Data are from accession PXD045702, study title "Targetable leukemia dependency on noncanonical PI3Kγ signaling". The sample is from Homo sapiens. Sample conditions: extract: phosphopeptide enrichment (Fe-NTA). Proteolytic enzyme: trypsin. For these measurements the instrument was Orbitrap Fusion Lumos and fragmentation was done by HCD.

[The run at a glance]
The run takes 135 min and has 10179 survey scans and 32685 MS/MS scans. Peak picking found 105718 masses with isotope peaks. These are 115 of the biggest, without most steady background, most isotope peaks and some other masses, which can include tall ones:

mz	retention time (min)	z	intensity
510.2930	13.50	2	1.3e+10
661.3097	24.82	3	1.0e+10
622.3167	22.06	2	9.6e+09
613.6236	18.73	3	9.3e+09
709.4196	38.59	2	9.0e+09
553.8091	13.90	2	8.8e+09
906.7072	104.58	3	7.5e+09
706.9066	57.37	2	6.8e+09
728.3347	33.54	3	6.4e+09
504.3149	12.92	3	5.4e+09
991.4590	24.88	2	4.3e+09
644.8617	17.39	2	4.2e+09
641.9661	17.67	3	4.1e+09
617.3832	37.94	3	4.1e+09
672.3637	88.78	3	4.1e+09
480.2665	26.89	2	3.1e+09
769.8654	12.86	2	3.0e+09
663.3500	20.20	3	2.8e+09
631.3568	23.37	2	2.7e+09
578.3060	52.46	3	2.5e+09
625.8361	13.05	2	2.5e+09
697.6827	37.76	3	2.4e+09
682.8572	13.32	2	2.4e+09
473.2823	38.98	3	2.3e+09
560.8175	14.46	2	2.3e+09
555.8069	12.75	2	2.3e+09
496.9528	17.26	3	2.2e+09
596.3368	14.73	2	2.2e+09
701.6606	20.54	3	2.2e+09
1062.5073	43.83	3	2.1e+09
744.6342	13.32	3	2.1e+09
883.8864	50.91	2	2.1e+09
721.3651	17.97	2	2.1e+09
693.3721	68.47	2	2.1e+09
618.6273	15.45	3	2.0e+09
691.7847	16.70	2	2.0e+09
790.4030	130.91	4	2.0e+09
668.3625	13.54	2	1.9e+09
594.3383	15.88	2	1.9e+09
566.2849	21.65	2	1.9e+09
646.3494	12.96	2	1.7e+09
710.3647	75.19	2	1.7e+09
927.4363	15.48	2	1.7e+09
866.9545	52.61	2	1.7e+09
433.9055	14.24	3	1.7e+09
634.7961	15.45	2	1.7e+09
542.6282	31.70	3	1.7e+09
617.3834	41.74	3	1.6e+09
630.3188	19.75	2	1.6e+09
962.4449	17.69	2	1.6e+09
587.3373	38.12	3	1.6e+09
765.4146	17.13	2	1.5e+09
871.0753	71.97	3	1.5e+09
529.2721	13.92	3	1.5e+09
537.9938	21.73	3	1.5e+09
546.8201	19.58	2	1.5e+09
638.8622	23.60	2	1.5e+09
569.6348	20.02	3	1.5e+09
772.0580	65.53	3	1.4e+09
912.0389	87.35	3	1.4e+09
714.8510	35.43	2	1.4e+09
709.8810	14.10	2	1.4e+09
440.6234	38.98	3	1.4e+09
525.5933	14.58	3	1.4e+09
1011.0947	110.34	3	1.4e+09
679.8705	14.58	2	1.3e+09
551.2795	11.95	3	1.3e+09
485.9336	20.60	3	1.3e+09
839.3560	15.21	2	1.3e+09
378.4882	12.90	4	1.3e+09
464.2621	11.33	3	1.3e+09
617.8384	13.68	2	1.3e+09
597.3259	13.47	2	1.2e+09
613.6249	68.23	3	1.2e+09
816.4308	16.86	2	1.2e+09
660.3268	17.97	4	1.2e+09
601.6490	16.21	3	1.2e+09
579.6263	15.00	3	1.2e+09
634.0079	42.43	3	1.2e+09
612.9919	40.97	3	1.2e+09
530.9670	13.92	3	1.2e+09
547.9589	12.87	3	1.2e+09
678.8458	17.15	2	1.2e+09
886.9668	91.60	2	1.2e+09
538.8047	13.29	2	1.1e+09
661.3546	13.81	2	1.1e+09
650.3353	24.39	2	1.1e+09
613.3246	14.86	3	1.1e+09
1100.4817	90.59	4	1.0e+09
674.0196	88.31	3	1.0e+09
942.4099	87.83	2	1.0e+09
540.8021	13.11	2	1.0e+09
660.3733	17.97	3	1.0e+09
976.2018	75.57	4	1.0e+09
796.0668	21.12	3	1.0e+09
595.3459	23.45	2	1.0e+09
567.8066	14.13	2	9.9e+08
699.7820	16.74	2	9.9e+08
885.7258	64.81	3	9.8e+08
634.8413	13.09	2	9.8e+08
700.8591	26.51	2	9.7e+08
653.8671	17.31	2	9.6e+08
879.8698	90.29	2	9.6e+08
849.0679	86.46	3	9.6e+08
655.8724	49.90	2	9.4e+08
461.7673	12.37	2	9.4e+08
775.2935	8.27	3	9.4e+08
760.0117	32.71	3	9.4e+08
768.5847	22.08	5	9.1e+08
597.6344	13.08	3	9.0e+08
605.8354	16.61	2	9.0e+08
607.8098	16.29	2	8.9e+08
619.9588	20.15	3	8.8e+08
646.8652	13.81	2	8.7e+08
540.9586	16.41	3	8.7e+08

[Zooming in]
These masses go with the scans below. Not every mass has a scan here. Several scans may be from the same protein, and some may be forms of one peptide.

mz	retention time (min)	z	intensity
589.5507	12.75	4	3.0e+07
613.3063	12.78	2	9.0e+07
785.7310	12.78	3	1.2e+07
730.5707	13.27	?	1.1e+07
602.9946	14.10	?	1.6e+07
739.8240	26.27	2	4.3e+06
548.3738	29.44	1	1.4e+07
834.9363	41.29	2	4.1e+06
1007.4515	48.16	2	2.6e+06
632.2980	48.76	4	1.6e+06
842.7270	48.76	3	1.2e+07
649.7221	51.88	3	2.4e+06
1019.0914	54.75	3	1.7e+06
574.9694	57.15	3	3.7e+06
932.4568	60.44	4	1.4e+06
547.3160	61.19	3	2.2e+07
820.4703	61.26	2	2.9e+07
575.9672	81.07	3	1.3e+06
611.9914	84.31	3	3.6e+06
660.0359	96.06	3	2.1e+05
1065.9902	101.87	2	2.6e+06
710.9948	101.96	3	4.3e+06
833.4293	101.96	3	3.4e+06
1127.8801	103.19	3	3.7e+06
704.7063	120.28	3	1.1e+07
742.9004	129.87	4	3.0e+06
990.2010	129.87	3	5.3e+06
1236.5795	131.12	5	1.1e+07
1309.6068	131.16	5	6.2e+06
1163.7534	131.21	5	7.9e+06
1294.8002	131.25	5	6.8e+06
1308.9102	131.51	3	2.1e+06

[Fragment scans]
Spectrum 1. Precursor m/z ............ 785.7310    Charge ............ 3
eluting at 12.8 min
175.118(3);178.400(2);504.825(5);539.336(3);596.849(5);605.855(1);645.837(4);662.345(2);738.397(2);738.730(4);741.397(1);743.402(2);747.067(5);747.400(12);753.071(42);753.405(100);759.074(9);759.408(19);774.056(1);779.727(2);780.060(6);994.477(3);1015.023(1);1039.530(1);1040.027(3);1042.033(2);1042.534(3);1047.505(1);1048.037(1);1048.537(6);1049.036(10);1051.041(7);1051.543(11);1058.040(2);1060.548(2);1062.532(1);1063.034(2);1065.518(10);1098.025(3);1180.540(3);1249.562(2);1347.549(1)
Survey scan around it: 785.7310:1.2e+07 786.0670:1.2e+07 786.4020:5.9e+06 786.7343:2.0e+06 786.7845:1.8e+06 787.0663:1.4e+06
Fragment ions:
prec-H3PO4+++ M+1	753.405
prec-H3PO4+++	753.071
y11	1065.518
prec-NH3+++	780.060
b3++	504.825
b5-H3PO4++	596.849
b5++	645.837
b4-H3PO4++	539.336
y12	1180.540
y1	175.118
y10	994.477
y6	662.345
y13-H3PO4	1249.562
prec-H2O+++	779.727
y13	1347.549
y11-H2O	1047.505
Leading candidate: [TMTpro]-K[TMTpro]RDS[Phospho]DAGSSTPTTSTR
P(correct): 90%
From: SWI/SNF-related matrix-associated actin-dependent regulator of chromatin subfamily A member 4 (SMARCA4, P51532)

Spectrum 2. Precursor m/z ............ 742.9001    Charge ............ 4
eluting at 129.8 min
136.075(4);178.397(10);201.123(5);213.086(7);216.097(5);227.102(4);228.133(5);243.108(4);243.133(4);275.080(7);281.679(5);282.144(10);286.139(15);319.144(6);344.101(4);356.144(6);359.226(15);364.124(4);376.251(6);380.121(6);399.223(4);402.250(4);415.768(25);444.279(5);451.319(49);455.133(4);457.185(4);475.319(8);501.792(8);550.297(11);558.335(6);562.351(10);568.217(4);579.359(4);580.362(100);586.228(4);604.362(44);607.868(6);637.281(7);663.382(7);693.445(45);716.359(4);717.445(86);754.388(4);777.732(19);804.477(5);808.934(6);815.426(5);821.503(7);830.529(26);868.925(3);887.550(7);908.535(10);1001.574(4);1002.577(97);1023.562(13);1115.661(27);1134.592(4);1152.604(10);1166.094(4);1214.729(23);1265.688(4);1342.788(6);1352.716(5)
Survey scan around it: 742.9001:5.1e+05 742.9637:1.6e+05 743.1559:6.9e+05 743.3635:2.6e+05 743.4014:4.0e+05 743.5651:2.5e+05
Fragment ions:
y2	580.362
b7	1002.577
b4	717.445
y1	451.319
y3	693.445
b3	604.362
b8	1115.661
b5	830.529
b9	1214.729
int LGD	286.139
y6	1023.562
y2-H2O	562.351
y5	908.535
y7	1152.604
b2	475.319
b6	887.550
int NC[Carbamidomethyl]	275.080
y4	821.503
b1	376.251
b10	1342.788
y9	1352.716
y2-H2O++	281.679
y4-NH3	804.477
int SQ	216.097
int VQ	228.133
int SL	201.123
int QN	243.108
int LLGD	399.223
int EL	243.133
y4-H2O++	402.250
y7-H2O	1134.592
y8	1265.688
y12-H2O++	868.925
Leading candidate: [TMTpro]-AVELLGDIVQNC[Carbamidomethyl]SLEDSQIEK[TMTpro]
P(correct): 99%
From: Cytochrome b-c1 complex subunit 1, mitochondrial (UQCRC1, P31930)

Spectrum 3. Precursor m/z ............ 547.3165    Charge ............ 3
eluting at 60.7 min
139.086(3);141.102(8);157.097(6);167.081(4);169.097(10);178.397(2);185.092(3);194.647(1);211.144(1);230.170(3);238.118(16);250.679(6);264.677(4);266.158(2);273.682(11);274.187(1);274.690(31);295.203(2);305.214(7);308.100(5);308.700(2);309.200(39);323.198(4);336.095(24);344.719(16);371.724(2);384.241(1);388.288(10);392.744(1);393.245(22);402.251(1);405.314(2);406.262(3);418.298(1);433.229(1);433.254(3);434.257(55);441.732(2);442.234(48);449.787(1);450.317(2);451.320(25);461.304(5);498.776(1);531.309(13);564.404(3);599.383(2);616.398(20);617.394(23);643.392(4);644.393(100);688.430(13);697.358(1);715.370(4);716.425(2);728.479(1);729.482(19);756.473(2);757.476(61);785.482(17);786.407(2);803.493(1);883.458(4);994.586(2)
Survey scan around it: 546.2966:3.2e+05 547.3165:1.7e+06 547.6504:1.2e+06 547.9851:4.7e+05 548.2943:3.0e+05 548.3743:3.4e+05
Fragment ions:
b3	644.393
b4	757.476
b1	434.257
y5++	442.234
y3-H3PO4++	309.200
y2++	274.690
y1	451.320
int PAS[Phospho]	336.095
y3-H3PO4	617.394
y5-H3PO4++	393.245
a3	616.398
a4	729.482
y5-H3PO4	785.482
y4-H3PO4++	344.719
b2	531.309
y4-H3PO4	688.430
int PA	169.097
int PA-CO	141.102
cleaved tag	305.214
y5	883.458
y3	715.370
a1	406.262
y4	786.407
b7-H3PO4	994.586
y6++	498.776
int PL	211.144
y5-H2O++	433.229
y6-H3PO4++	449.787
y3-H2O	697.358
Leading candidate: [TMTpro]-EPLIPAS[Phospho]PK[TMTpro]
P(correct): 99%
From: FH1/FH2 domain-containing protein 1 (FHOD1, Q9Y613)

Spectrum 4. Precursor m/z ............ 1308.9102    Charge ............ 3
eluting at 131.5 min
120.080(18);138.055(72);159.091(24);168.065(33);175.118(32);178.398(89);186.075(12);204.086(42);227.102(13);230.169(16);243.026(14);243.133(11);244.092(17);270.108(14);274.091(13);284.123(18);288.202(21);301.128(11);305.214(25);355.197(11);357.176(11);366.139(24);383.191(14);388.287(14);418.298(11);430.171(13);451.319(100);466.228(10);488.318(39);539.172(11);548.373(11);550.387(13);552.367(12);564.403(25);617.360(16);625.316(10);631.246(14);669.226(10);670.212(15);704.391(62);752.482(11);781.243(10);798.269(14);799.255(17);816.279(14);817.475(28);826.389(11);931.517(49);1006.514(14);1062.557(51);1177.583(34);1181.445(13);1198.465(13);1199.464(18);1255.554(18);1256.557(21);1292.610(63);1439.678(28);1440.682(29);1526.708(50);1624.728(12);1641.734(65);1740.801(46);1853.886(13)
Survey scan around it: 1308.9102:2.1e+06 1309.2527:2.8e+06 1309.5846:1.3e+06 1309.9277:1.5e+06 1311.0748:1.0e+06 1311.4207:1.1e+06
Fragment ions:
y14	1641.734
y11	1292.610
y6	704.391
y9	1062.557
y13	1526.708
y8	931.517
y15	1740.801
y4	488.318
y10	1177.583
y1	175.118
y12 M+1	1440.682
y12	1439.678
y7	817.475
cleaved tag	305.214
immonium W	159.091
y2	288.202
immonium F	120.080
int PEG	284.123
int NE	244.092
y5	617.360
int PEGV	383.191
y16	1853.886
int EP	227.102
int WNE	430.171
int IE	243.133
int NW	301.128
int NEI	357.176
int PEGVIE	625.316
Leading candidate: [TMTpro]-DGMEPEGVIES[Phospho]NWNEIVDSFDDMNLSESLLR
P(correct): 90%
From: Eukaryotic initiation factor 4A-I (EIF4A1, P60842)

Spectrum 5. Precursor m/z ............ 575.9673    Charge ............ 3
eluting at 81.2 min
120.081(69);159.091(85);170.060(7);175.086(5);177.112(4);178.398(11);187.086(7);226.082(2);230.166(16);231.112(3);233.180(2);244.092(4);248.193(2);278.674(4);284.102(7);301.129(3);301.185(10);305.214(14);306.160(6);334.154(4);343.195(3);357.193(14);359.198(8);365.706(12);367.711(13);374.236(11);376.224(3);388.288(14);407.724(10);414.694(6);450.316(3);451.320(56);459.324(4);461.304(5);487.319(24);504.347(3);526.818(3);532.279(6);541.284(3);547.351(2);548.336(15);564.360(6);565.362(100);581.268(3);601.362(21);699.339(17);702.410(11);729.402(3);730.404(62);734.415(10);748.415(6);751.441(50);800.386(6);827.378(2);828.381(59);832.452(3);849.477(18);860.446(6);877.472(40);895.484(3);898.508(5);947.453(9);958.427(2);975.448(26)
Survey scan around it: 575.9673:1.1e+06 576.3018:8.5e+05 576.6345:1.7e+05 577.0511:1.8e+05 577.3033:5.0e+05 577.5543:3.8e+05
Fragment ions:
y2	565.362
immonium W	159.091
immonium F	120.081
b4-H3PO4	730.404
b4	828.381
y1	451.320
y3	751.441
b5-H3PO4	877.472
b5	975.448
b2-H3PO4	487.319
b3-H3PO4	601.362
b3	699.339
y2-NH3	548.336
cleaved tag	305.214
y3-NH3++	367.711
y3-NH3	734.415
a5	947.453
a4	800.386
int FW-CO	306.160
y4	898.508
int FW	334.154
int NE	244.092
int WN	301.129
y3++	376.224
y2-H2O	547.351
int NE-H2O	226.082
b5-NH3	958.427
Leading candidate: [TMTpro]-S[Phospho]INEFWNK[TMTpro]
P(correct): 99%
From: Kinetochore protein Spc25 (SPC25, Q9HBM1)

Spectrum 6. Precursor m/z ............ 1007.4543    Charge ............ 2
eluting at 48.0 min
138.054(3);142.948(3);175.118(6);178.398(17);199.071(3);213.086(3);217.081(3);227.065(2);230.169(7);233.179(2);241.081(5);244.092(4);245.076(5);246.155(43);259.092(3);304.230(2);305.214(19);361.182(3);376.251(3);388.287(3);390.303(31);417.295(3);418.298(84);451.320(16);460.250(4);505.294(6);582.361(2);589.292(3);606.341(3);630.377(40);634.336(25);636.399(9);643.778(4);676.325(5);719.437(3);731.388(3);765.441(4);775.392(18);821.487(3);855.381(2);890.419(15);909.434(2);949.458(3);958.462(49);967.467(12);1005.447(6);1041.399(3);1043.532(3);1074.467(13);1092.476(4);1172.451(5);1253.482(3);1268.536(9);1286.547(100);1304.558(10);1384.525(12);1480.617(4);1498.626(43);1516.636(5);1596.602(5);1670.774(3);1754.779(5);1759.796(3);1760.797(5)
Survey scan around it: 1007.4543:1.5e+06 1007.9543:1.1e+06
Fragment ions:
y12-H3PO4	1286.547
b1	418.298
prec-H3PO4++	958.462
y2	246.155
y14-H3PO4	1498.626
b3	630.377
a1	390.303
cleaved tag	305.214
y7	775.392
y8	890.419
y10-H3PO4	1074.467
y12	1384.525
y1	175.118
y9	1005.447
y6	676.325
y14	1596.602
y10	1172.451
y12-H3PO4++	643.778
y4	460.250
y3	361.182
int SE	217.081
int PD	213.086
b13-H3PO4	1670.774
y5	589.292
int SE-H2O	199.071
Leading candidate: [TMTpro]-IPDPDS[Phospho]DDVSEVDAR
P(correct): 99%
From: SWI/SNF-related matrix-associated actin-dependent regulator of chromatin subfamily A member 4 (SMARCA4, P51532)

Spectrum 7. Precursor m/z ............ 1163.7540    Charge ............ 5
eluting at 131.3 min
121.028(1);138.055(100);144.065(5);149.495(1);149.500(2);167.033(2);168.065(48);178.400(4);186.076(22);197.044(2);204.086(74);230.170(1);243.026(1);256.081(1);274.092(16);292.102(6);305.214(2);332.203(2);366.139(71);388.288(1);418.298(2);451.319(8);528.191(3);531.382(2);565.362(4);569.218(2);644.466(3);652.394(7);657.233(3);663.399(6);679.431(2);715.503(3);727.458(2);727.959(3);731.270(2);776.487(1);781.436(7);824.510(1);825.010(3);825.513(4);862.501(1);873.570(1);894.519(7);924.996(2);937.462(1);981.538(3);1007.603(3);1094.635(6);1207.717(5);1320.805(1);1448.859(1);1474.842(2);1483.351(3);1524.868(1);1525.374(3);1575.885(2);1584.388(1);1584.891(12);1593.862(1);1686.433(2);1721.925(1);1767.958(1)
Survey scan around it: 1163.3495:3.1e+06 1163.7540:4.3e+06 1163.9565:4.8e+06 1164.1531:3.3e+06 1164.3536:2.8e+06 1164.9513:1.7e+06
Fragment ions:
HexNAc fragment oxonium	138.055
HexNAc oxonium	204.086
HexHexNAc oxonium	366.139
HexNAc-2H2O oxonium	168.065
HexNAc-H2O oxonium	186.076
NeuAc-H2O oxonium	274.092
Y1++	1584.891
y1	451.319
y5	894.519
y3	652.394
y4	781.436
y7	1094.635
NeuAc oxonium	292.102
HexNAc fragment oxonium	144.065
y8	1207.717
y2	565.362
b4	715.503
b3	644.466
HexHexNAcNeuAc oxonium	657.233
Hex2HexNAc oxonium	528.191
y15-NH3++	981.538
Y0++	1483.351
y6	1007.603
b1	418.298
Y2++	1686.433
b2	531.382
cleaved tag	305.214
b6	873.570
y9	1320.805
y10	1448.859
Leading candidate: [TMTpro]-LLIAGTN[Glycan:HexNAc7Hex7NeuAc1]SSDLQQILSLLESNK[TMTpro] picked at isotope +2
P(correct): 90%
From: Amino acid transporter heavy chain SLC3A2 (SLC3A2, P08195)

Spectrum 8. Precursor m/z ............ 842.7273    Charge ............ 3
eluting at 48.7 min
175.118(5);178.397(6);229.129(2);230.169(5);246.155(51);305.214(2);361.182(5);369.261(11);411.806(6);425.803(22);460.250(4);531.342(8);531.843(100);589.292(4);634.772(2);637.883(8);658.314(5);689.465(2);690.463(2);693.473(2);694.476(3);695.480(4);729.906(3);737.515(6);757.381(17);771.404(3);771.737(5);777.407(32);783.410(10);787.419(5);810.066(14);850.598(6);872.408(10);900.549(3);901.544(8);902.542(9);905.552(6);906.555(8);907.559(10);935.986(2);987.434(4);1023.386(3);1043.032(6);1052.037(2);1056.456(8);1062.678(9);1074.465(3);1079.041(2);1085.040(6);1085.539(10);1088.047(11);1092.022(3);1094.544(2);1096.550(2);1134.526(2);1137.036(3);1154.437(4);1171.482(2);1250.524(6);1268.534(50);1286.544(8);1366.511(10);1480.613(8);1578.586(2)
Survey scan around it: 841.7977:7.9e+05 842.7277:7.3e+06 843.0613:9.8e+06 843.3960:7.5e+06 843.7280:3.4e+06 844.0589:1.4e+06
Against scan 6, the neutral mass is about 512.27 Da heavier. Recurring here: that scan's y1, y2, y3, y4 and y5.
Fragment ions:
b4++	531.843
y2	246.155
b2++	425.803
y7-H3PO4	757.381
prec-H3PO4+++	810.066
b1++	369.261
y12-H3PO4	1366.511
y8-H3PO4	872.408
b4	1062.678
b6++	637.883
b2	850.598
b1	737.515
y1	175.118
b9-H3PO4++	787.419
y3	361.182
y6-H3PO4	658.314
y10-H3PO4	1154.437
y5	589.292
y9-H3PO4	987.434
y4	460.250
b8-H3PO4++	729.906
b14-H3PO4++	1092.022
y2-NH3	229.129
cleaved tag	305.214
y14-H3PO4	1578.586
Leading candidate: [TMTpro]-K[TMTpro]IPDPDS[Phospho]DDVS[Phospho]EVDAR
P(correct): 99%
From: SWI/SNF-related matrix-associated actin-dependent regulator of chromatin subfamily A member 4 (SMARCA4, P51532)

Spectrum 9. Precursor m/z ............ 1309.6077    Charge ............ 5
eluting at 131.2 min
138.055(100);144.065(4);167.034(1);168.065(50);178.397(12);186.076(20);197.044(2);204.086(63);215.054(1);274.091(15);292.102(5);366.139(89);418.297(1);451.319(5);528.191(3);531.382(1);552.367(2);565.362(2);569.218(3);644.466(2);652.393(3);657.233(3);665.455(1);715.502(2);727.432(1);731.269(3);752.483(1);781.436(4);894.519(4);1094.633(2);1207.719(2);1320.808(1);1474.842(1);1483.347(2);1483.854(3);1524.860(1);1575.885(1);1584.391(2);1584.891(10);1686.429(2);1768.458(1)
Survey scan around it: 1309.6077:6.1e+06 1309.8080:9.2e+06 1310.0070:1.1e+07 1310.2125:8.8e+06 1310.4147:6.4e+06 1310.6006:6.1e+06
Fragment ions:
HexNAc fragment oxonium	138.055
HexHexNAc oxonium	366.139
HexNAc oxonium	204.086
HexNAc-2H2O oxonium	168.065
HexNAc-H2O oxonium	186.076
NeuAc-H2O oxonium	274.091
Y1++	1584.891
y1	451.319
NeuAc oxonium	292.102
y5	894.519
y4	781.436
HexNAc fragment oxonium	144.065
Y0++ M+1	1483.854
y3	652.393
Hex2HexNAc oxonium	528.191
HexHexNAcNeuAc oxonium	657.233
y7	1094.633
Y2++	1686.429
b3	644.466
Y0++	1483.347
b4	715.502
y8	1207.719
y2	565.362
b1	418.297
b2	531.382
y9	1320.808
Leading candidate: [TMTpro]-LLIAGTNSSDLQQILSLLESNK[TMTpro], glycosylated (about 3576 Da of glycan, composition uncertain), taking the precursor as the M+2 isotope peak
P(correct): 90%
From: Amino acid transporter heavy chain SLC3A2 (SLC3A2, P08195)

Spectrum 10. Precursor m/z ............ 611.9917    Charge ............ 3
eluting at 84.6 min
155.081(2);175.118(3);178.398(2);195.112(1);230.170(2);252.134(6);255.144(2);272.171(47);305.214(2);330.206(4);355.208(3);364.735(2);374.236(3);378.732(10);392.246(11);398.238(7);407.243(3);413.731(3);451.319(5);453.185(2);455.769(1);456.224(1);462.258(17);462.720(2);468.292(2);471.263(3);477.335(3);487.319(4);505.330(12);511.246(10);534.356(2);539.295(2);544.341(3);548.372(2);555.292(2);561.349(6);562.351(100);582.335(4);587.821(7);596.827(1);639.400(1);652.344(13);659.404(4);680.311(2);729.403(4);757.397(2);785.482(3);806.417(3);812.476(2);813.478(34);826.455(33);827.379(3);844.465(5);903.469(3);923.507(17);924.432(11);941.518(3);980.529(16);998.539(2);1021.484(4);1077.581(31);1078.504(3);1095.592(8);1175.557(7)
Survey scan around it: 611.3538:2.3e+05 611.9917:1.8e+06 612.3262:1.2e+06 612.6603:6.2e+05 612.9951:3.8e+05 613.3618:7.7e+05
Fragment ions:
b3	562.351
y2	272.171
b6	813.478
y7-H3PO4	826.455
y10-H3PO4	1077.581
y8-H3PO4	923.507
y8-H3PO4++	462.258
y9-H3PO4	980.529
b2	505.330
b1	392.246
y7	924.432
y8++	511.246
y10	1175.557
y11-H3PO4++	587.821
int GPP	252.134
y6-H3PO4	729.403
y8	1021.484
b2-H2O	487.319
b4	659.404
y5-H3PO4	582.335
a6	785.482
b3-H2O	544.341
y7-H3PO4++	413.731
y3-H3PO4	355.208
a2	477.335
y9	1078.504
y6	827.379
y1	175.118
cleaved tag	305.214
int GP	155.081
y5	680.311
y4-H3PO4	468.292
y7++	462.720
y10-H3PO4++	539.295
a3	534.356
y3	453.185
y2-NH3	255.144
int PP	195.112
int PPFN	456.224
Leading candidate: [TMTpro]-SLGPPGPPFNIT[Phospho]PR
P(correct): 99%
From: Myoferlin (MYOF, Q9NZM1)

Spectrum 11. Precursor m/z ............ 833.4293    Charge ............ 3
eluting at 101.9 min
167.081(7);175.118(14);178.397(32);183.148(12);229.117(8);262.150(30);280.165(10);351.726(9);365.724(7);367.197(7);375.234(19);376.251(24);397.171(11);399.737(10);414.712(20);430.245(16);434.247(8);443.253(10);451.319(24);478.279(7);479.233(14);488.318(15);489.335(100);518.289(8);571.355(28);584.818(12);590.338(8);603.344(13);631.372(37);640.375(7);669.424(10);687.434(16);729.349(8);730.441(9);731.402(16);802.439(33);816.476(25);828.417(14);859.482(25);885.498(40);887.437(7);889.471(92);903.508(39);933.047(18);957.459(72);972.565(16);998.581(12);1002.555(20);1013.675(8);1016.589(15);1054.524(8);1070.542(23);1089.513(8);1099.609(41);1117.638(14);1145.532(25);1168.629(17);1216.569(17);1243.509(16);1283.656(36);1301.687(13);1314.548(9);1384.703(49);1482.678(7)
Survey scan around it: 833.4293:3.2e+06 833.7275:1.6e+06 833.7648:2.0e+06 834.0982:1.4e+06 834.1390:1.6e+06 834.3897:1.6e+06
Fragment ions:
b2	489.335
y8	889.471
y13-H3PO4	1384.703
y10	1099.609
b6-H2O	885.498
b6	903.508
y12-H3PO4	1283.656
y7	802.439
y2	262.150
b5	816.476
b1	376.251
y9	1002.555
y3	375.234
y11-H3PO4	1168.629
y6	731.402
b4	687.434
b7	1016.589
y4	488.318
y1	175.118
b8	1117.638
b10-H3PO4	1301.687
y5	603.344
b7-H2O	998.581
y11-H3PO4++	584.818
b4-H2O	669.424
int DL	229.117
y13	1482.678
Leading candidate: [TMTpro]-AIPTESITDS[Phospho]PISAQDLLSR
P(correct): 99%
From: Zinc finger protein 282 (ZNF282, Q9UDV7)

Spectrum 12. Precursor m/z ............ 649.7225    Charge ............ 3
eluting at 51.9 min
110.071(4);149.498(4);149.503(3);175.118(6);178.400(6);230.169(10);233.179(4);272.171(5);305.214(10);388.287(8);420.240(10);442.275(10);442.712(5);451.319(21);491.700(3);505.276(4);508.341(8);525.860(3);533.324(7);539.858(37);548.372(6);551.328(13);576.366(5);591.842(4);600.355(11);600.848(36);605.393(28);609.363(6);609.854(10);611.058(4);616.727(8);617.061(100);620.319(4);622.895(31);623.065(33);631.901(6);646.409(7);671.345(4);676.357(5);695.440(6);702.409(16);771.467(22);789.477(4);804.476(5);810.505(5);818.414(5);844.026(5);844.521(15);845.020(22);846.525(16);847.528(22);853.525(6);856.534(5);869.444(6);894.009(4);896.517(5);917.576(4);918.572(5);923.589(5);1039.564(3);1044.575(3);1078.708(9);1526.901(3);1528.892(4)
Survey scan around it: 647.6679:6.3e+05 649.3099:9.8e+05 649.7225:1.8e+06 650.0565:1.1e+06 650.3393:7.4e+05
Fragment ions:
prec-H3PO4+++	617.061
b4++	539.858
b6-H3PO4++	622.895
y3	605.393
y5-H3PO4	771.467
y1	451.319
cleaved tag	305.214
b1	420.240
b4	1078.708
y2	508.341
b3	646.409
b2	533.324
y5	869.444
Leading candidate: [TMTpro]-DILK[TMTpro]PS[Phospho]PGK[TMTpro]
P(correct): 99%
From: Sodium- and chloride-dependent taurine transporter (SLC6A6, P31641)

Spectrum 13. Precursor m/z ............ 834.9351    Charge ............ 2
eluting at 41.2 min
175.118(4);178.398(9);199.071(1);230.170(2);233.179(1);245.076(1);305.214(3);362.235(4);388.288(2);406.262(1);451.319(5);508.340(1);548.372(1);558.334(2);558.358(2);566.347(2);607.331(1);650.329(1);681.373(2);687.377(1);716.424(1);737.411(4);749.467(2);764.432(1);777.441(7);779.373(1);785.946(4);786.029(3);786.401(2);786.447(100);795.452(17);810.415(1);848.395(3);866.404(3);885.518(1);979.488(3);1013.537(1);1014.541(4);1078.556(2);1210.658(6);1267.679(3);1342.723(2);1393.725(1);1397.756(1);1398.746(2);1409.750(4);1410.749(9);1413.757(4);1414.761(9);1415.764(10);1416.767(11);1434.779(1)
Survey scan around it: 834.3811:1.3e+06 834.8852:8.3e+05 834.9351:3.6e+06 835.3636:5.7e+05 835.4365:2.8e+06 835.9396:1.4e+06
Fragment ions:
prec-H3PO4++	785.946
b1	362.235
y1	175.118
cleaved tag	305.214
y5	558.334
b3	558.358
y6	687.377
y10-H3PO4	1013.537
b5	716.424
Leading candidate: [TMTpro]-GPVGTVS[Phospho]EAQLAR
P(correct): 85%
From: Myoferlin (MYOF, Q9NZM1)

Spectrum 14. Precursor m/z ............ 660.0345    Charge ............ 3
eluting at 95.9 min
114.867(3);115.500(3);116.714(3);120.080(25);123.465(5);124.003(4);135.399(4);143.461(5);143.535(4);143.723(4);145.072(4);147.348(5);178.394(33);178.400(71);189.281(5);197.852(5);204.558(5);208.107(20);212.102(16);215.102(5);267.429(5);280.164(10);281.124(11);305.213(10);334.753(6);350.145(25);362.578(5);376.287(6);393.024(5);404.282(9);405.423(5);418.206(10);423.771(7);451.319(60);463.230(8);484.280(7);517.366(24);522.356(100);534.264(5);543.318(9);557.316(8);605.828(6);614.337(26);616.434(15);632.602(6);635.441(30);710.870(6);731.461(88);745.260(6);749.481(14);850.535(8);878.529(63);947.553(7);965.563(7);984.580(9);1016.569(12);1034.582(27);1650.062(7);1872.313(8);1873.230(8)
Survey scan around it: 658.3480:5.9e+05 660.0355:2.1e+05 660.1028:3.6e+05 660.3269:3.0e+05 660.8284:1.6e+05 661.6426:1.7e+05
Fragment ions:
y2	522.356
b4	731.461
b5	878.529
y1	451.319
y3	635.441
b7-H3PO4	1034.582
immonium F	120.080
b2	517.366
int PN	212.102
b3	616.434
y4	749.481
cleaved tag	305.213
b1	404.282
a5	850.535
b6	965.563
b6-H2O	947.553
y5++	423.771
a1	376.287
int VD	215.102
Leading candidate: [TMTpro]-VIVDFSS[Phospho]PNIAK[TMTpro]
P(correct): 98%
From: Arginine--tRNA ligase, cytoplasmic (RARS1, P54136)

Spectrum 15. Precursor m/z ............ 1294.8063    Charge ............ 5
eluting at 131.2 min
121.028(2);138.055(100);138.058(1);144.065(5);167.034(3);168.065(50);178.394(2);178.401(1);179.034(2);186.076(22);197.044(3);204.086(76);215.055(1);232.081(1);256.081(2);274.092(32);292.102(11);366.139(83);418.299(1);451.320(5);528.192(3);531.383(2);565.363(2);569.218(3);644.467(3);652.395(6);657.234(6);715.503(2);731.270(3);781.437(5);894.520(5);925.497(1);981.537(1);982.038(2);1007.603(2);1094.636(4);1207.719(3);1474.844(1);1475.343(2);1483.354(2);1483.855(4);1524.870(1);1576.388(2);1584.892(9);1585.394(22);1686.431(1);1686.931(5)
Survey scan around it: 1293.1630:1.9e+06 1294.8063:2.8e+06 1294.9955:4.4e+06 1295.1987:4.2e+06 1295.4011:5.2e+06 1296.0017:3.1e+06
Fragment ions:
HexNAc fragment oxonium	138.055
HexHexNAc oxonium	366.139
HexNAc oxonium	204.086
HexNAc-2H2O oxonium	168.065
NeuAc-H2O oxonium	274.092
HexNAc-H2O oxonium	186.076
Y1++ M+1	1585.394
NeuAc oxonium	292.102
Y1++	1584.892
HexHexNAcNeuAc oxonium	657.234
y3	652.395
y4	781.437
HexNAc fragment oxonium	144.065
y5	894.520
y1	451.320
y7	1094.636
Y0++ M+1	1483.855
b3	644.467
Hex2HexNAc oxonium	528.192
y8	1207.719
y2	565.363
b4	715.503
Y0++	1483.354
y6	1007.603
b2	531.383
y15-NH3++ M+1	982.038
b1	418.299
Y2++	1686.431
y15-NH3++	981.537
Leading candidate: [TMTpro]-LLIAGTNSSDLQQILSLLESNK[TMTpro] with an N-glycan of about 3502 Da, composition not settled, taking the precursor as the M+2 isotope peak
P(correct): 90%
From: Amino acid transporter heavy chain SLC3A2 (SLC3A2, P08195)

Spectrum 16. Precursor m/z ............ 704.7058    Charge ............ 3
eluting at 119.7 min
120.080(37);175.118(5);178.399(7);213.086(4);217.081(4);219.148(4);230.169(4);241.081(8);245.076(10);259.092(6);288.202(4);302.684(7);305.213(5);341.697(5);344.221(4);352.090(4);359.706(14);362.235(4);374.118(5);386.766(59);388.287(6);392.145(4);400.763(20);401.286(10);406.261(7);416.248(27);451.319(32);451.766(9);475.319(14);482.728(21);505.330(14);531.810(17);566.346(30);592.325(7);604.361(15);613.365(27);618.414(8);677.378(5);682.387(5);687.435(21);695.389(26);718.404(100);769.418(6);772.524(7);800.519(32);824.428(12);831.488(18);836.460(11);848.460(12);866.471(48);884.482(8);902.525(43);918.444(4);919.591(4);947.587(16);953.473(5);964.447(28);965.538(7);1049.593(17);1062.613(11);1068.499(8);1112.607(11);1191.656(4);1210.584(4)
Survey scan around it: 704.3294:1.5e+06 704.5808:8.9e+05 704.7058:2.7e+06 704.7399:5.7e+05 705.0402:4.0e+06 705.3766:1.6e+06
Fragment ions:
b4	718.404
y8-H3PO4	866.471
b6	902.525
immonium F	120.080
y8	964.447
y5	613.365
y8++	482.728
b5	831.488
b7	1049.593
b3	604.361
b2	475.319
y10-H3PO4	1112.607
y3	401.286
y11-H3PO4++	592.325
y9-H3PO4	965.538
y7-H3PO4	769.418
y1	175.118
cleaved tag	305.213
y6-H3PO4	682.387
y6-H3PO4++	341.697
y10	1210.584
y2	288.202
int PD	213.086
b1	362.235
int PSS[Phospho]	352.090
Leading candidate: [TMTpro]-GIENLAFVPSS[Phospho]PDILR
P(correct): 98%
From: Solute carrier organic anion transporter family member 4C1 (SLCO4C1, Q6ZQN7)

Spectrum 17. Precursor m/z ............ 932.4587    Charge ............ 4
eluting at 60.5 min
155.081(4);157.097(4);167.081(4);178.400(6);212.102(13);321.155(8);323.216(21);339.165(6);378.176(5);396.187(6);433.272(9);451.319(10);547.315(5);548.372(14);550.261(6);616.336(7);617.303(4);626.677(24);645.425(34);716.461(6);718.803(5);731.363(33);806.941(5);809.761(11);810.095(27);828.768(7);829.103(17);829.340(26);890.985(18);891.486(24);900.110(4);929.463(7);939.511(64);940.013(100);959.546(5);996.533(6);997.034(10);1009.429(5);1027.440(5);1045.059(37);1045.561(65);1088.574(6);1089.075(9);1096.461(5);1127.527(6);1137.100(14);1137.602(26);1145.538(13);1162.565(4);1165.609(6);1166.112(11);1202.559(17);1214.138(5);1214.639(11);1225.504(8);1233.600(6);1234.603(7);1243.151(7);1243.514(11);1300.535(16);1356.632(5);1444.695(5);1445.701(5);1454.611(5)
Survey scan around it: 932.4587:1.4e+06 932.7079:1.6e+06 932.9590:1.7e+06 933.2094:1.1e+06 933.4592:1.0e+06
Fragment ions:
y14++ M+1	940.013
y16++ M+1	1045.561
y14++	939.511
y16++	1045.059
y3	645.425
b4-H3PO4	731.363
y20+++ M+1	810.095
b4	829.340
y18++ M+1	1137.602
y14+++	626.677
y13++ M+1	891.486
y3++	323.216
y13++	890.985
y21+++ M+1	829.103
b9-H3PO4	1202.559
b9	1300.535
y2	548.372
y18++	1137.100
b8-H3PO4	1145.538
int PN	212.102
y19++ M+1	1166.112
y20++ M+1	1214.639
y20+++	809.761
b8	1243.514
y15++ M+1	997.034
y1	451.319
y17++ M+1	1089.075
b1	433.272
b8-H2O	1225.504
b3-H3PO4	616.336
b6-H3PO4	929.463
y21+++	828.768
int PSPN	396.187
int PGPS	339.165
y15++	996.533
y4	716.461
y17++	1088.574
int PGPSPN	550.261
y19++	1165.609
b7-H2O	1096.461
y6	959.546
b11-H3PO4	1356.632
b2	547.315
b6-H2O	1009.429
b6	1027.440
y11++	806.941
y20++	1214.138
b11	1454.611
int GP	155.081
Leading candidate: [TMTpro]-QNS[Phospho]DPTSEGPGPSPNPPAWVRPDNEAPPK[TMTpro]
P(correct): 99%
From: Misshapen-like kinase 1 (MINK1, Q8N4C8)

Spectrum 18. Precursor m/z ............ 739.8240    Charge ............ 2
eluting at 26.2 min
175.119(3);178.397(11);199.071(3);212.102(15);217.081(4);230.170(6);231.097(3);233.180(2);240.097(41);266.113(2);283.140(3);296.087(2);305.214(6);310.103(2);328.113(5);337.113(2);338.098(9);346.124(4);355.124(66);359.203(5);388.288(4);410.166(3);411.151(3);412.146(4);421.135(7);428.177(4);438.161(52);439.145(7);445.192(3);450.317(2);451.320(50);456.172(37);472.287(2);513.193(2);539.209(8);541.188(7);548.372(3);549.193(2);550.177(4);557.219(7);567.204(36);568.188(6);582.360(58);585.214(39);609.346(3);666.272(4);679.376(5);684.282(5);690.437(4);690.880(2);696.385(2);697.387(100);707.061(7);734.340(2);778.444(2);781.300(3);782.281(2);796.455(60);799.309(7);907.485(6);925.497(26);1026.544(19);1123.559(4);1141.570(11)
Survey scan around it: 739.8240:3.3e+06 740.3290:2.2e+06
Fragment ions:
y3	697.387
b3-H3PO4	355.124
y4	796.455
y2	582.360
y1	451.320
b2-H3PO4	240.097
b5-H3PO4	585.214
b4-H3PO4	456.172
y5	925.497
y6	1026.544
y7	1141.570
b7-H3PO4	799.309
cleaved tag	305.214
y5-H2O	907.485
int DTE-H2O	328.113
b6-H3PO4	684.282
y3-H2O	679.376
y7-H2O	1123.559
int DTE	346.124
int DT	217.081
int TE	231.097
int DT-H2O	199.071
int DTEV	445.192
y4-H2O	778.444
Leading candidate: [Acetyl]-S[Phospho]QDTEVDMK[TMTpro]
P(correct): 99%
From: Amino acid transporter heavy chain SLC3A2 (SLC3A2, P08195)

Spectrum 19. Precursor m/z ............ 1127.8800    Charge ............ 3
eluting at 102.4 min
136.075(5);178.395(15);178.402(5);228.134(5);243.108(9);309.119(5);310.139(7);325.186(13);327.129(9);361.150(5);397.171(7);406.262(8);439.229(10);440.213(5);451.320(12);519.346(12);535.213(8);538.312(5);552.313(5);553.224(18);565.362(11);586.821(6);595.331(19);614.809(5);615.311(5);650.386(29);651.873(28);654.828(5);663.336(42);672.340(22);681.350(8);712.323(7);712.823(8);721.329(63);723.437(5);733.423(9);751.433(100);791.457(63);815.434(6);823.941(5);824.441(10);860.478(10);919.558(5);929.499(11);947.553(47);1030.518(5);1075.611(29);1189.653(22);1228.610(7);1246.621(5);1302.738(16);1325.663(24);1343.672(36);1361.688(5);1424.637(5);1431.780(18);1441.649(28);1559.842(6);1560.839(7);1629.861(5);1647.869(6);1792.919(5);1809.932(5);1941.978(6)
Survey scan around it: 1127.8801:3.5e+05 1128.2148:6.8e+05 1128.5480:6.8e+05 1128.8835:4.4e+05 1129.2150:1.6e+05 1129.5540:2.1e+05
Fragment ions:
b4	751.433
y10++	721.329
y4	791.457
b6	947.553
y10-H3PO4	1343.672
b7	1075.611
b3	650.386
y10	1441.649
b8	1189.653
y10-H3PO4++	672.340
b10	1431.780
b9	1302.738
int PVQ	325.186
b2	519.346
y1	451.320
y2	565.362
y5-H3PO4	860.478
int PVQN	439.229
b4-H2O	733.423
int QN	243.108
b1	406.262
y10-H2O++ M+1	712.823
int PPDS	397.171
b11 M+1	1560.839
y10-H2O++	712.323
int PPD	310.139
b11	1559.842
b13	1809.932
a6	919.558
b13-NH3	1792.919
int VQ	228.134
y9-H3PO4	1246.621
int PVQNL	552.313
a4	723.437
y10-NH3	1424.637
immonium Y	136.075
Leading candidate: [TMTpro]-TLMTPVQNLEQSYMPPDSSS[Phospho]PENK[TMTpro]
P(correct): 90%
From: Interleukin-1 receptor-associated kinase 4 (IRAK4, Q9NWZ3)

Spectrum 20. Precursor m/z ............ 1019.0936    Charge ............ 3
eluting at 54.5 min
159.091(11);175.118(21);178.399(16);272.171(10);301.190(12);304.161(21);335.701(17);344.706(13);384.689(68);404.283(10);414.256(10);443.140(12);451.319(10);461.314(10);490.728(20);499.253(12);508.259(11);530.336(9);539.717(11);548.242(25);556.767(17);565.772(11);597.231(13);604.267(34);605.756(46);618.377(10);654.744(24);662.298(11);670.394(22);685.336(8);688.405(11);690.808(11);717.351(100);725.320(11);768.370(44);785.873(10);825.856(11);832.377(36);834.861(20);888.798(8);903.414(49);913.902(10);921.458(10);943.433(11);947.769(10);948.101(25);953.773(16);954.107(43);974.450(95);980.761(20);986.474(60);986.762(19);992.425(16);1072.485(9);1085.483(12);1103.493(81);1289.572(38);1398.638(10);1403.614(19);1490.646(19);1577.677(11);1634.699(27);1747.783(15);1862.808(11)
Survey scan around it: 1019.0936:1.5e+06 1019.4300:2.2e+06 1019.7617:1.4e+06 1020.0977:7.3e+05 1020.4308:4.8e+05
Fragment ions:
y6	717.351
y9	974.450
y10	1103.493
b4-H3PO4++	384.689
y8	903.414
b8-H3PO4++	605.756
b4-H3PO4	768.370
y11	1289.572
y7	832.377
y5	604.267
y15	1634.699
b7-H3PO4++	548.242
b8++	654.744
y2	304.161
y1	175.118
b13-H3PO4++	834.861
b6-H3PO4++	490.728
y12	1403.614
y13	1490.646
b15-H3PO4++	992.425
y16	1747.783
b7++	597.231
y10-H2O	1085.483
b3-H3PO4++	301.190
int PDDD	443.140
b9-H3PO4++	662.298
immonium W	159.091
b6++	539.717
y14	1577.677
b10-H3PO4++	690.808
y17	1862.808
b1	461.314
b2-H3PO4	530.336
Leading candidate: [TMTpro]-RS[Phospho]AS[Phospho]PDDDLGSSNWEAADLGNEER
P(correct): 99%
From: Small acidic protein (SMAP, O00193)

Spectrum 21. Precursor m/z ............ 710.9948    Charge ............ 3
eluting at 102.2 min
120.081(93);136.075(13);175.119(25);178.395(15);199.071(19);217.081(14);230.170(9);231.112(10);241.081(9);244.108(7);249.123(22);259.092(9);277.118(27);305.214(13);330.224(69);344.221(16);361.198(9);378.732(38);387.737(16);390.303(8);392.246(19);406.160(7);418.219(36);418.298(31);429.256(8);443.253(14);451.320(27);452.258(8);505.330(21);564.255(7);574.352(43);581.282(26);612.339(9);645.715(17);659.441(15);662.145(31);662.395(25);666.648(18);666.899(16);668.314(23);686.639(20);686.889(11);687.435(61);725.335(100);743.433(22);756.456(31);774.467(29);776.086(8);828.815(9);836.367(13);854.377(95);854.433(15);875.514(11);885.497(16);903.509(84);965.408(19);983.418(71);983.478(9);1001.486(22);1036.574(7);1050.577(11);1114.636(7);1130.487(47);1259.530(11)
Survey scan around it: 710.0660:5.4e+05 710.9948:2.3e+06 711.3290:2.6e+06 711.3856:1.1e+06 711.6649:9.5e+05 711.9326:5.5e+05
Fragment ions:
y6	725.335
y7	854.377
immonium F	120.081
b6-H3PO4	903.509
y8	983.418
b4-H3PO4	687.435
y9	1130.487
b3-H3PO4	574.352
y3	418.219
b5-H3PO4	774.467
int EF	277.118
y4	581.282
y1	175.119
y5	668.314
int EF-CO	249.123
b6	1001.486
b2	505.330
int SE-H2O	199.071
b1	392.246
y8-H2O	965.408
b5-H2O	854.433
int SE	217.081
y7-H2O	836.367
immonium Y	136.075
cleaved tag	305.214
b7-H3PO4	1050.577
y10	1259.530
int EE-H2O	241.081
b6-H2O	983.478
y2	361.198
int EE	259.092
int EFE	406.160
y4-NH3	564.255
int GW	244.108
Leading candidate: [TMTpro]-SLS[Phospho]LSEFEEGSYGWR
P(correct): 99%
From: Solute carrier organic anion transporter family member 4C1 (SLCO4C1, Q6ZQN7)

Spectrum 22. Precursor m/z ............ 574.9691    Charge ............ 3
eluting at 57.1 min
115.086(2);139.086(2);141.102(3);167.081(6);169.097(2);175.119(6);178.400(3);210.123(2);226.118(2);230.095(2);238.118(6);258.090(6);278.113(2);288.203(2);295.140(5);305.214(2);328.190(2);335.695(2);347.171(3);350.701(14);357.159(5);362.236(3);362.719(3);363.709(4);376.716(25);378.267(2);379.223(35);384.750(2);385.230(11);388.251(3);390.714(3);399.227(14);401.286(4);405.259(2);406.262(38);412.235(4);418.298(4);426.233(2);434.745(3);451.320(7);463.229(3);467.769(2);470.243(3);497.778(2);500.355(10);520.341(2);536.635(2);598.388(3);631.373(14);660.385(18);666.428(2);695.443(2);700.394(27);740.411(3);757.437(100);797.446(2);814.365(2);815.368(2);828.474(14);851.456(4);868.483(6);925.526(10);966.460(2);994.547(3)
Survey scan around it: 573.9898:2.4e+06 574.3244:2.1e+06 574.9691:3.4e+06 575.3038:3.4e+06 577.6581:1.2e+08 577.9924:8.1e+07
Fragment ions:
y6	757.437
b1	406.262
y6++	379.223
b4-H3PO4	700.394
y5	660.385
y7	828.474
b3	631.373
y8	925.526
y4	500.355
b6-H3PO4	868.483
int PC[Carbamidomethyl]	258.090
y1	175.119
int PC[Carbamidomethyl]V	357.159
y3	401.286
int PC[Carbamidomethyl]VL	470.243
int PA-CO	141.102
y9-H3PO4	994.547
y6-NH3	740.411
int PC[Carbamidomethyl]-CO	230.095
y2	288.203
cleaved tag	305.214
int PQ	226.118
b6	966.460
int PA	169.097
b5-H3PO4	797.446
a1	378.267
y9-H3PO4++	497.778
Leading candidate: [TMTpro]-TPQS[Phospho]PAPC[Carbamidomethyl]VLLR
P(correct): 99%
From: FH1/FH2 domain-containing protein 1 (FHOD1, Q9Y613)

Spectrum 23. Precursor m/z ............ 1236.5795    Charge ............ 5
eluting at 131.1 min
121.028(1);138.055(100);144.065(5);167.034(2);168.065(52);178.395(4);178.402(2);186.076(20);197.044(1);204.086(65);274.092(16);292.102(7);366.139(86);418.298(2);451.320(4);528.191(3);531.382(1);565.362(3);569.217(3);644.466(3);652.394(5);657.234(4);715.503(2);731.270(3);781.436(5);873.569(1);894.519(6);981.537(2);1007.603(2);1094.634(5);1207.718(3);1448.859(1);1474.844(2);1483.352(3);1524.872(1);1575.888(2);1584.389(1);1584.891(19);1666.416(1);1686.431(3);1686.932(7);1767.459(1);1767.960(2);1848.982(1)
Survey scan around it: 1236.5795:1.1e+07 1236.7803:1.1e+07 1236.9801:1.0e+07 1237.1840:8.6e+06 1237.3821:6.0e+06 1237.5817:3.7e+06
Fragment ions:
HexNAc fragment oxonium	138.055
HexHexNAc oxonium	366.139
HexNAc oxonium	204.086
HexNAc-2H2O oxonium	168.065
HexNAc-H2O oxonium	186.076
Y1++	1584.891
NeuAc-H2O oxonium	274.092
Y2++ M+1	1686.932
NeuAc oxonium	292.102
y5	894.519
y4	781.436
y3	652.394
HexNAc fragment oxonium	144.065
y7	1094.634
y1	451.320
HexHexNAcNeuAc oxonium	657.234
Y0++	1483.352
y8	1207.718
Y2++	1686.431
y2	565.362
b3	644.466
Hex2HexNAc oxonium	528.191
b4	715.503
Y3++ M+1	1767.960
y15-NH3++	981.537
y6	1007.603
b1	418.298
b2	531.382
b6	873.569
y10	1448.859
Y3++	1767.459
Leading candidate: [TMTpro]-LLIAGTNSSDLQQILSLLESNK[TMTpro] plus an N-glycan near 3211 Da; its composition is open, taking the precursor as the M+2 isotope peak
P(correct): 90%
From: Amino acid transporter heavy chain SLC3A2 (SLC3A2, P08195)

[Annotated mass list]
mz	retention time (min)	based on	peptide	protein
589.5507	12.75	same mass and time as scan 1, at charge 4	[TMTpro]-K[TMTpro]RDS[Phospho]DAGSSTPTTSTR	SMARCA4
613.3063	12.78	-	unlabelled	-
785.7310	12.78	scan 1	[TMTpro]-K[TMTpro]RDS[Phospho]DAGSSTPTTSTR	SMARCA4
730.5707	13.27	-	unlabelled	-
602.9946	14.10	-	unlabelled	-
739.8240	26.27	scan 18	[Acetyl]-S[Phospho]QDTEVDMK[TMTpro]	SLC3A2
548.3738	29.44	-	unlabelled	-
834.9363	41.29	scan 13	[TMTpro]-GPVGTVS[Phospho]EAQLAR	MYOF
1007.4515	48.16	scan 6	[TMTpro]-IPDPDS[Phospho]DDVSEVDAR	SMARCA4
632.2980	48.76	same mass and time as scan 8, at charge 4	[TMTpro]-K[TMTpro]IPDPDS[Phospho]DDVS[Phospho]EVDAR	SMARCA4
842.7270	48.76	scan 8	[TMTpro]-K[TMTpro]IPDPDS[Phospho]DDVS[Phospho]EVDAR	SMARCA4
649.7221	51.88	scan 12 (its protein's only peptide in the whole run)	[TMTpro]-DILK[TMTpro]PS[Phospho]PGK[TMTpro]	SLC6A6 (rests on one peptide)
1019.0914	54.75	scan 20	[TMTpro]-RS[Phospho]AS[Phospho]PDDDLGSSNWEAADLGNEER	SMAP
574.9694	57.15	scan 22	[TMTpro]-TPQS[Phospho]PAPC[Carbamidomethyl]VLLR	FHOD1
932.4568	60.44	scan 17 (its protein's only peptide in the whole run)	[TMTpro]-QNS[Phospho]DPTSEGPGPSPNPPAWVRPDNEAPPK[TMTpro]	MINK1 (rests on one peptide)
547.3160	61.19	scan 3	[TMTpro]-EPLIPAS[Phospho]PK[TMTpro]	FHOD1
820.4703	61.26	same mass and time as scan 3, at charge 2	[TMTpro]-EPLIPAS[Phospho]PK[TMTpro]	FHOD1
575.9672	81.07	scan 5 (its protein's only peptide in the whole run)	[TMTpro]-S[Phospho]INEFWNK[TMTpro]	SPC25 (rests on one peptide)
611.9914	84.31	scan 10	[TMTpro]-SLGPPGPPFNIT[Phospho]PR	MYOF
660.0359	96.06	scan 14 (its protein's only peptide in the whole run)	[TMTpro]-VIVDFSS[Phospho]PNIAK[TMTpro]	RARS1 (rests on one peptide)
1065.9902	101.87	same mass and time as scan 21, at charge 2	[TMTpro]-SLS[Phospho]LSEFEEGSYGWR	SLCO4C1
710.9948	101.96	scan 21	[TMTpro]-SLS[Phospho]LSEFEEGSYGWR	SLCO4C1
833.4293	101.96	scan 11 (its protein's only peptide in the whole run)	[TMTpro]-AIPTESITDS[Phospho]PISAQDLLSR	ZNF282 (rests on one peptide)
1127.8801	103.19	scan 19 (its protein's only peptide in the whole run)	[TMTpro]-TLMTPVQNLEQSYMPPDSSS[Phospho]PENK[TMTpro]	IRAK4 (rests on one peptide)
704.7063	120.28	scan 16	[TMTpro]-GIENLAFVPSS[Phospho]PDILR	SLCO4C1
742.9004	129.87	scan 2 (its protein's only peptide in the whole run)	[TMTpro]-AVELLGDIVQNC[Carbamidomethyl]SLEDSQIEK[TMTpro]	UQCRC1 (rests on one peptide)
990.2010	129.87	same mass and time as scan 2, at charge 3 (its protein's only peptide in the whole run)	[TMTpro]-AVELLGDIVQNC[Carbamidomethyl]SLEDSQIEK[TMTpro]	UQCRC1 (rests on one peptide)
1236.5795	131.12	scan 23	[TMTpro]-LLIAGTNSSDLQQILSLLESNK[TMTpro] plus an N-glycan near 3211 Da; its composition is open, taking the precursor as the M+2 isotope peak	SLC3A2
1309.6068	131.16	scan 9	[TMTpro]-LLIAGTNSSDLQQILSLLESNK[TMTpro] with an N-glycan of about 3576 Da, composition not settled, taking the precursor as the M+2 isotope peak	SLC3A2
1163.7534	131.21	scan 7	[TMTpro]-LLIAGTN[Glycan:HexNAc7Hex7NeuAc1]SSDLQQILSLLESNK[TMTpro] picked at isotope +2	SLC3A2
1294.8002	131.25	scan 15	[TMTpro]-LLIAGTNSSDLQQILSLLESNK[TMTpro] plus an N-glycan near 3502 Da; its composition is open, taking the precursor as the M+2 isotope peak	SLC3A2
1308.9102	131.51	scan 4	[TMTpro]-DGMEPEGVIES[Phospho]NWNEIVDSFDDMNLSESLLR	EIF4A1

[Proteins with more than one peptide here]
- Scans 1, 6 and 8: 3 peptides of SWI/SNF-related matrix-associated actin-dependent regulator of chromatin subfamily A member 4 (SMARCA4, P51532). These scans cover residues 689-704 and 1414-1429 of its 1647 residues.
- Scans 3 and 22: 2 peptides of FH1/FH2 domain-containing protein 1 (FHOD1, Q9Y613). These scans cover residues 495-506 and 517-525 of its 1164 residues.
- Scans 7, 9, 15, 18 and 23: 2 peptides of Amino acid transporter heavy chain SLC3A2 (SLC3A2, P08195). These scans cover residues 103-111 and 375-396 of its 630 residues.
- Scans 10 and 13: 2 peptides of Myoferlin (MYOF, Q9NZM1). These scans cover residues 168-180 and 1770-1783 of its 2061 residues.
- Scans 16 and 21: 2 peptides of Solute carrier organic anion transporter family member 4C1 (SLCO4C1, Q6ZQN7). These scans cover residues 6-21 and 77-91 of its 724 residues.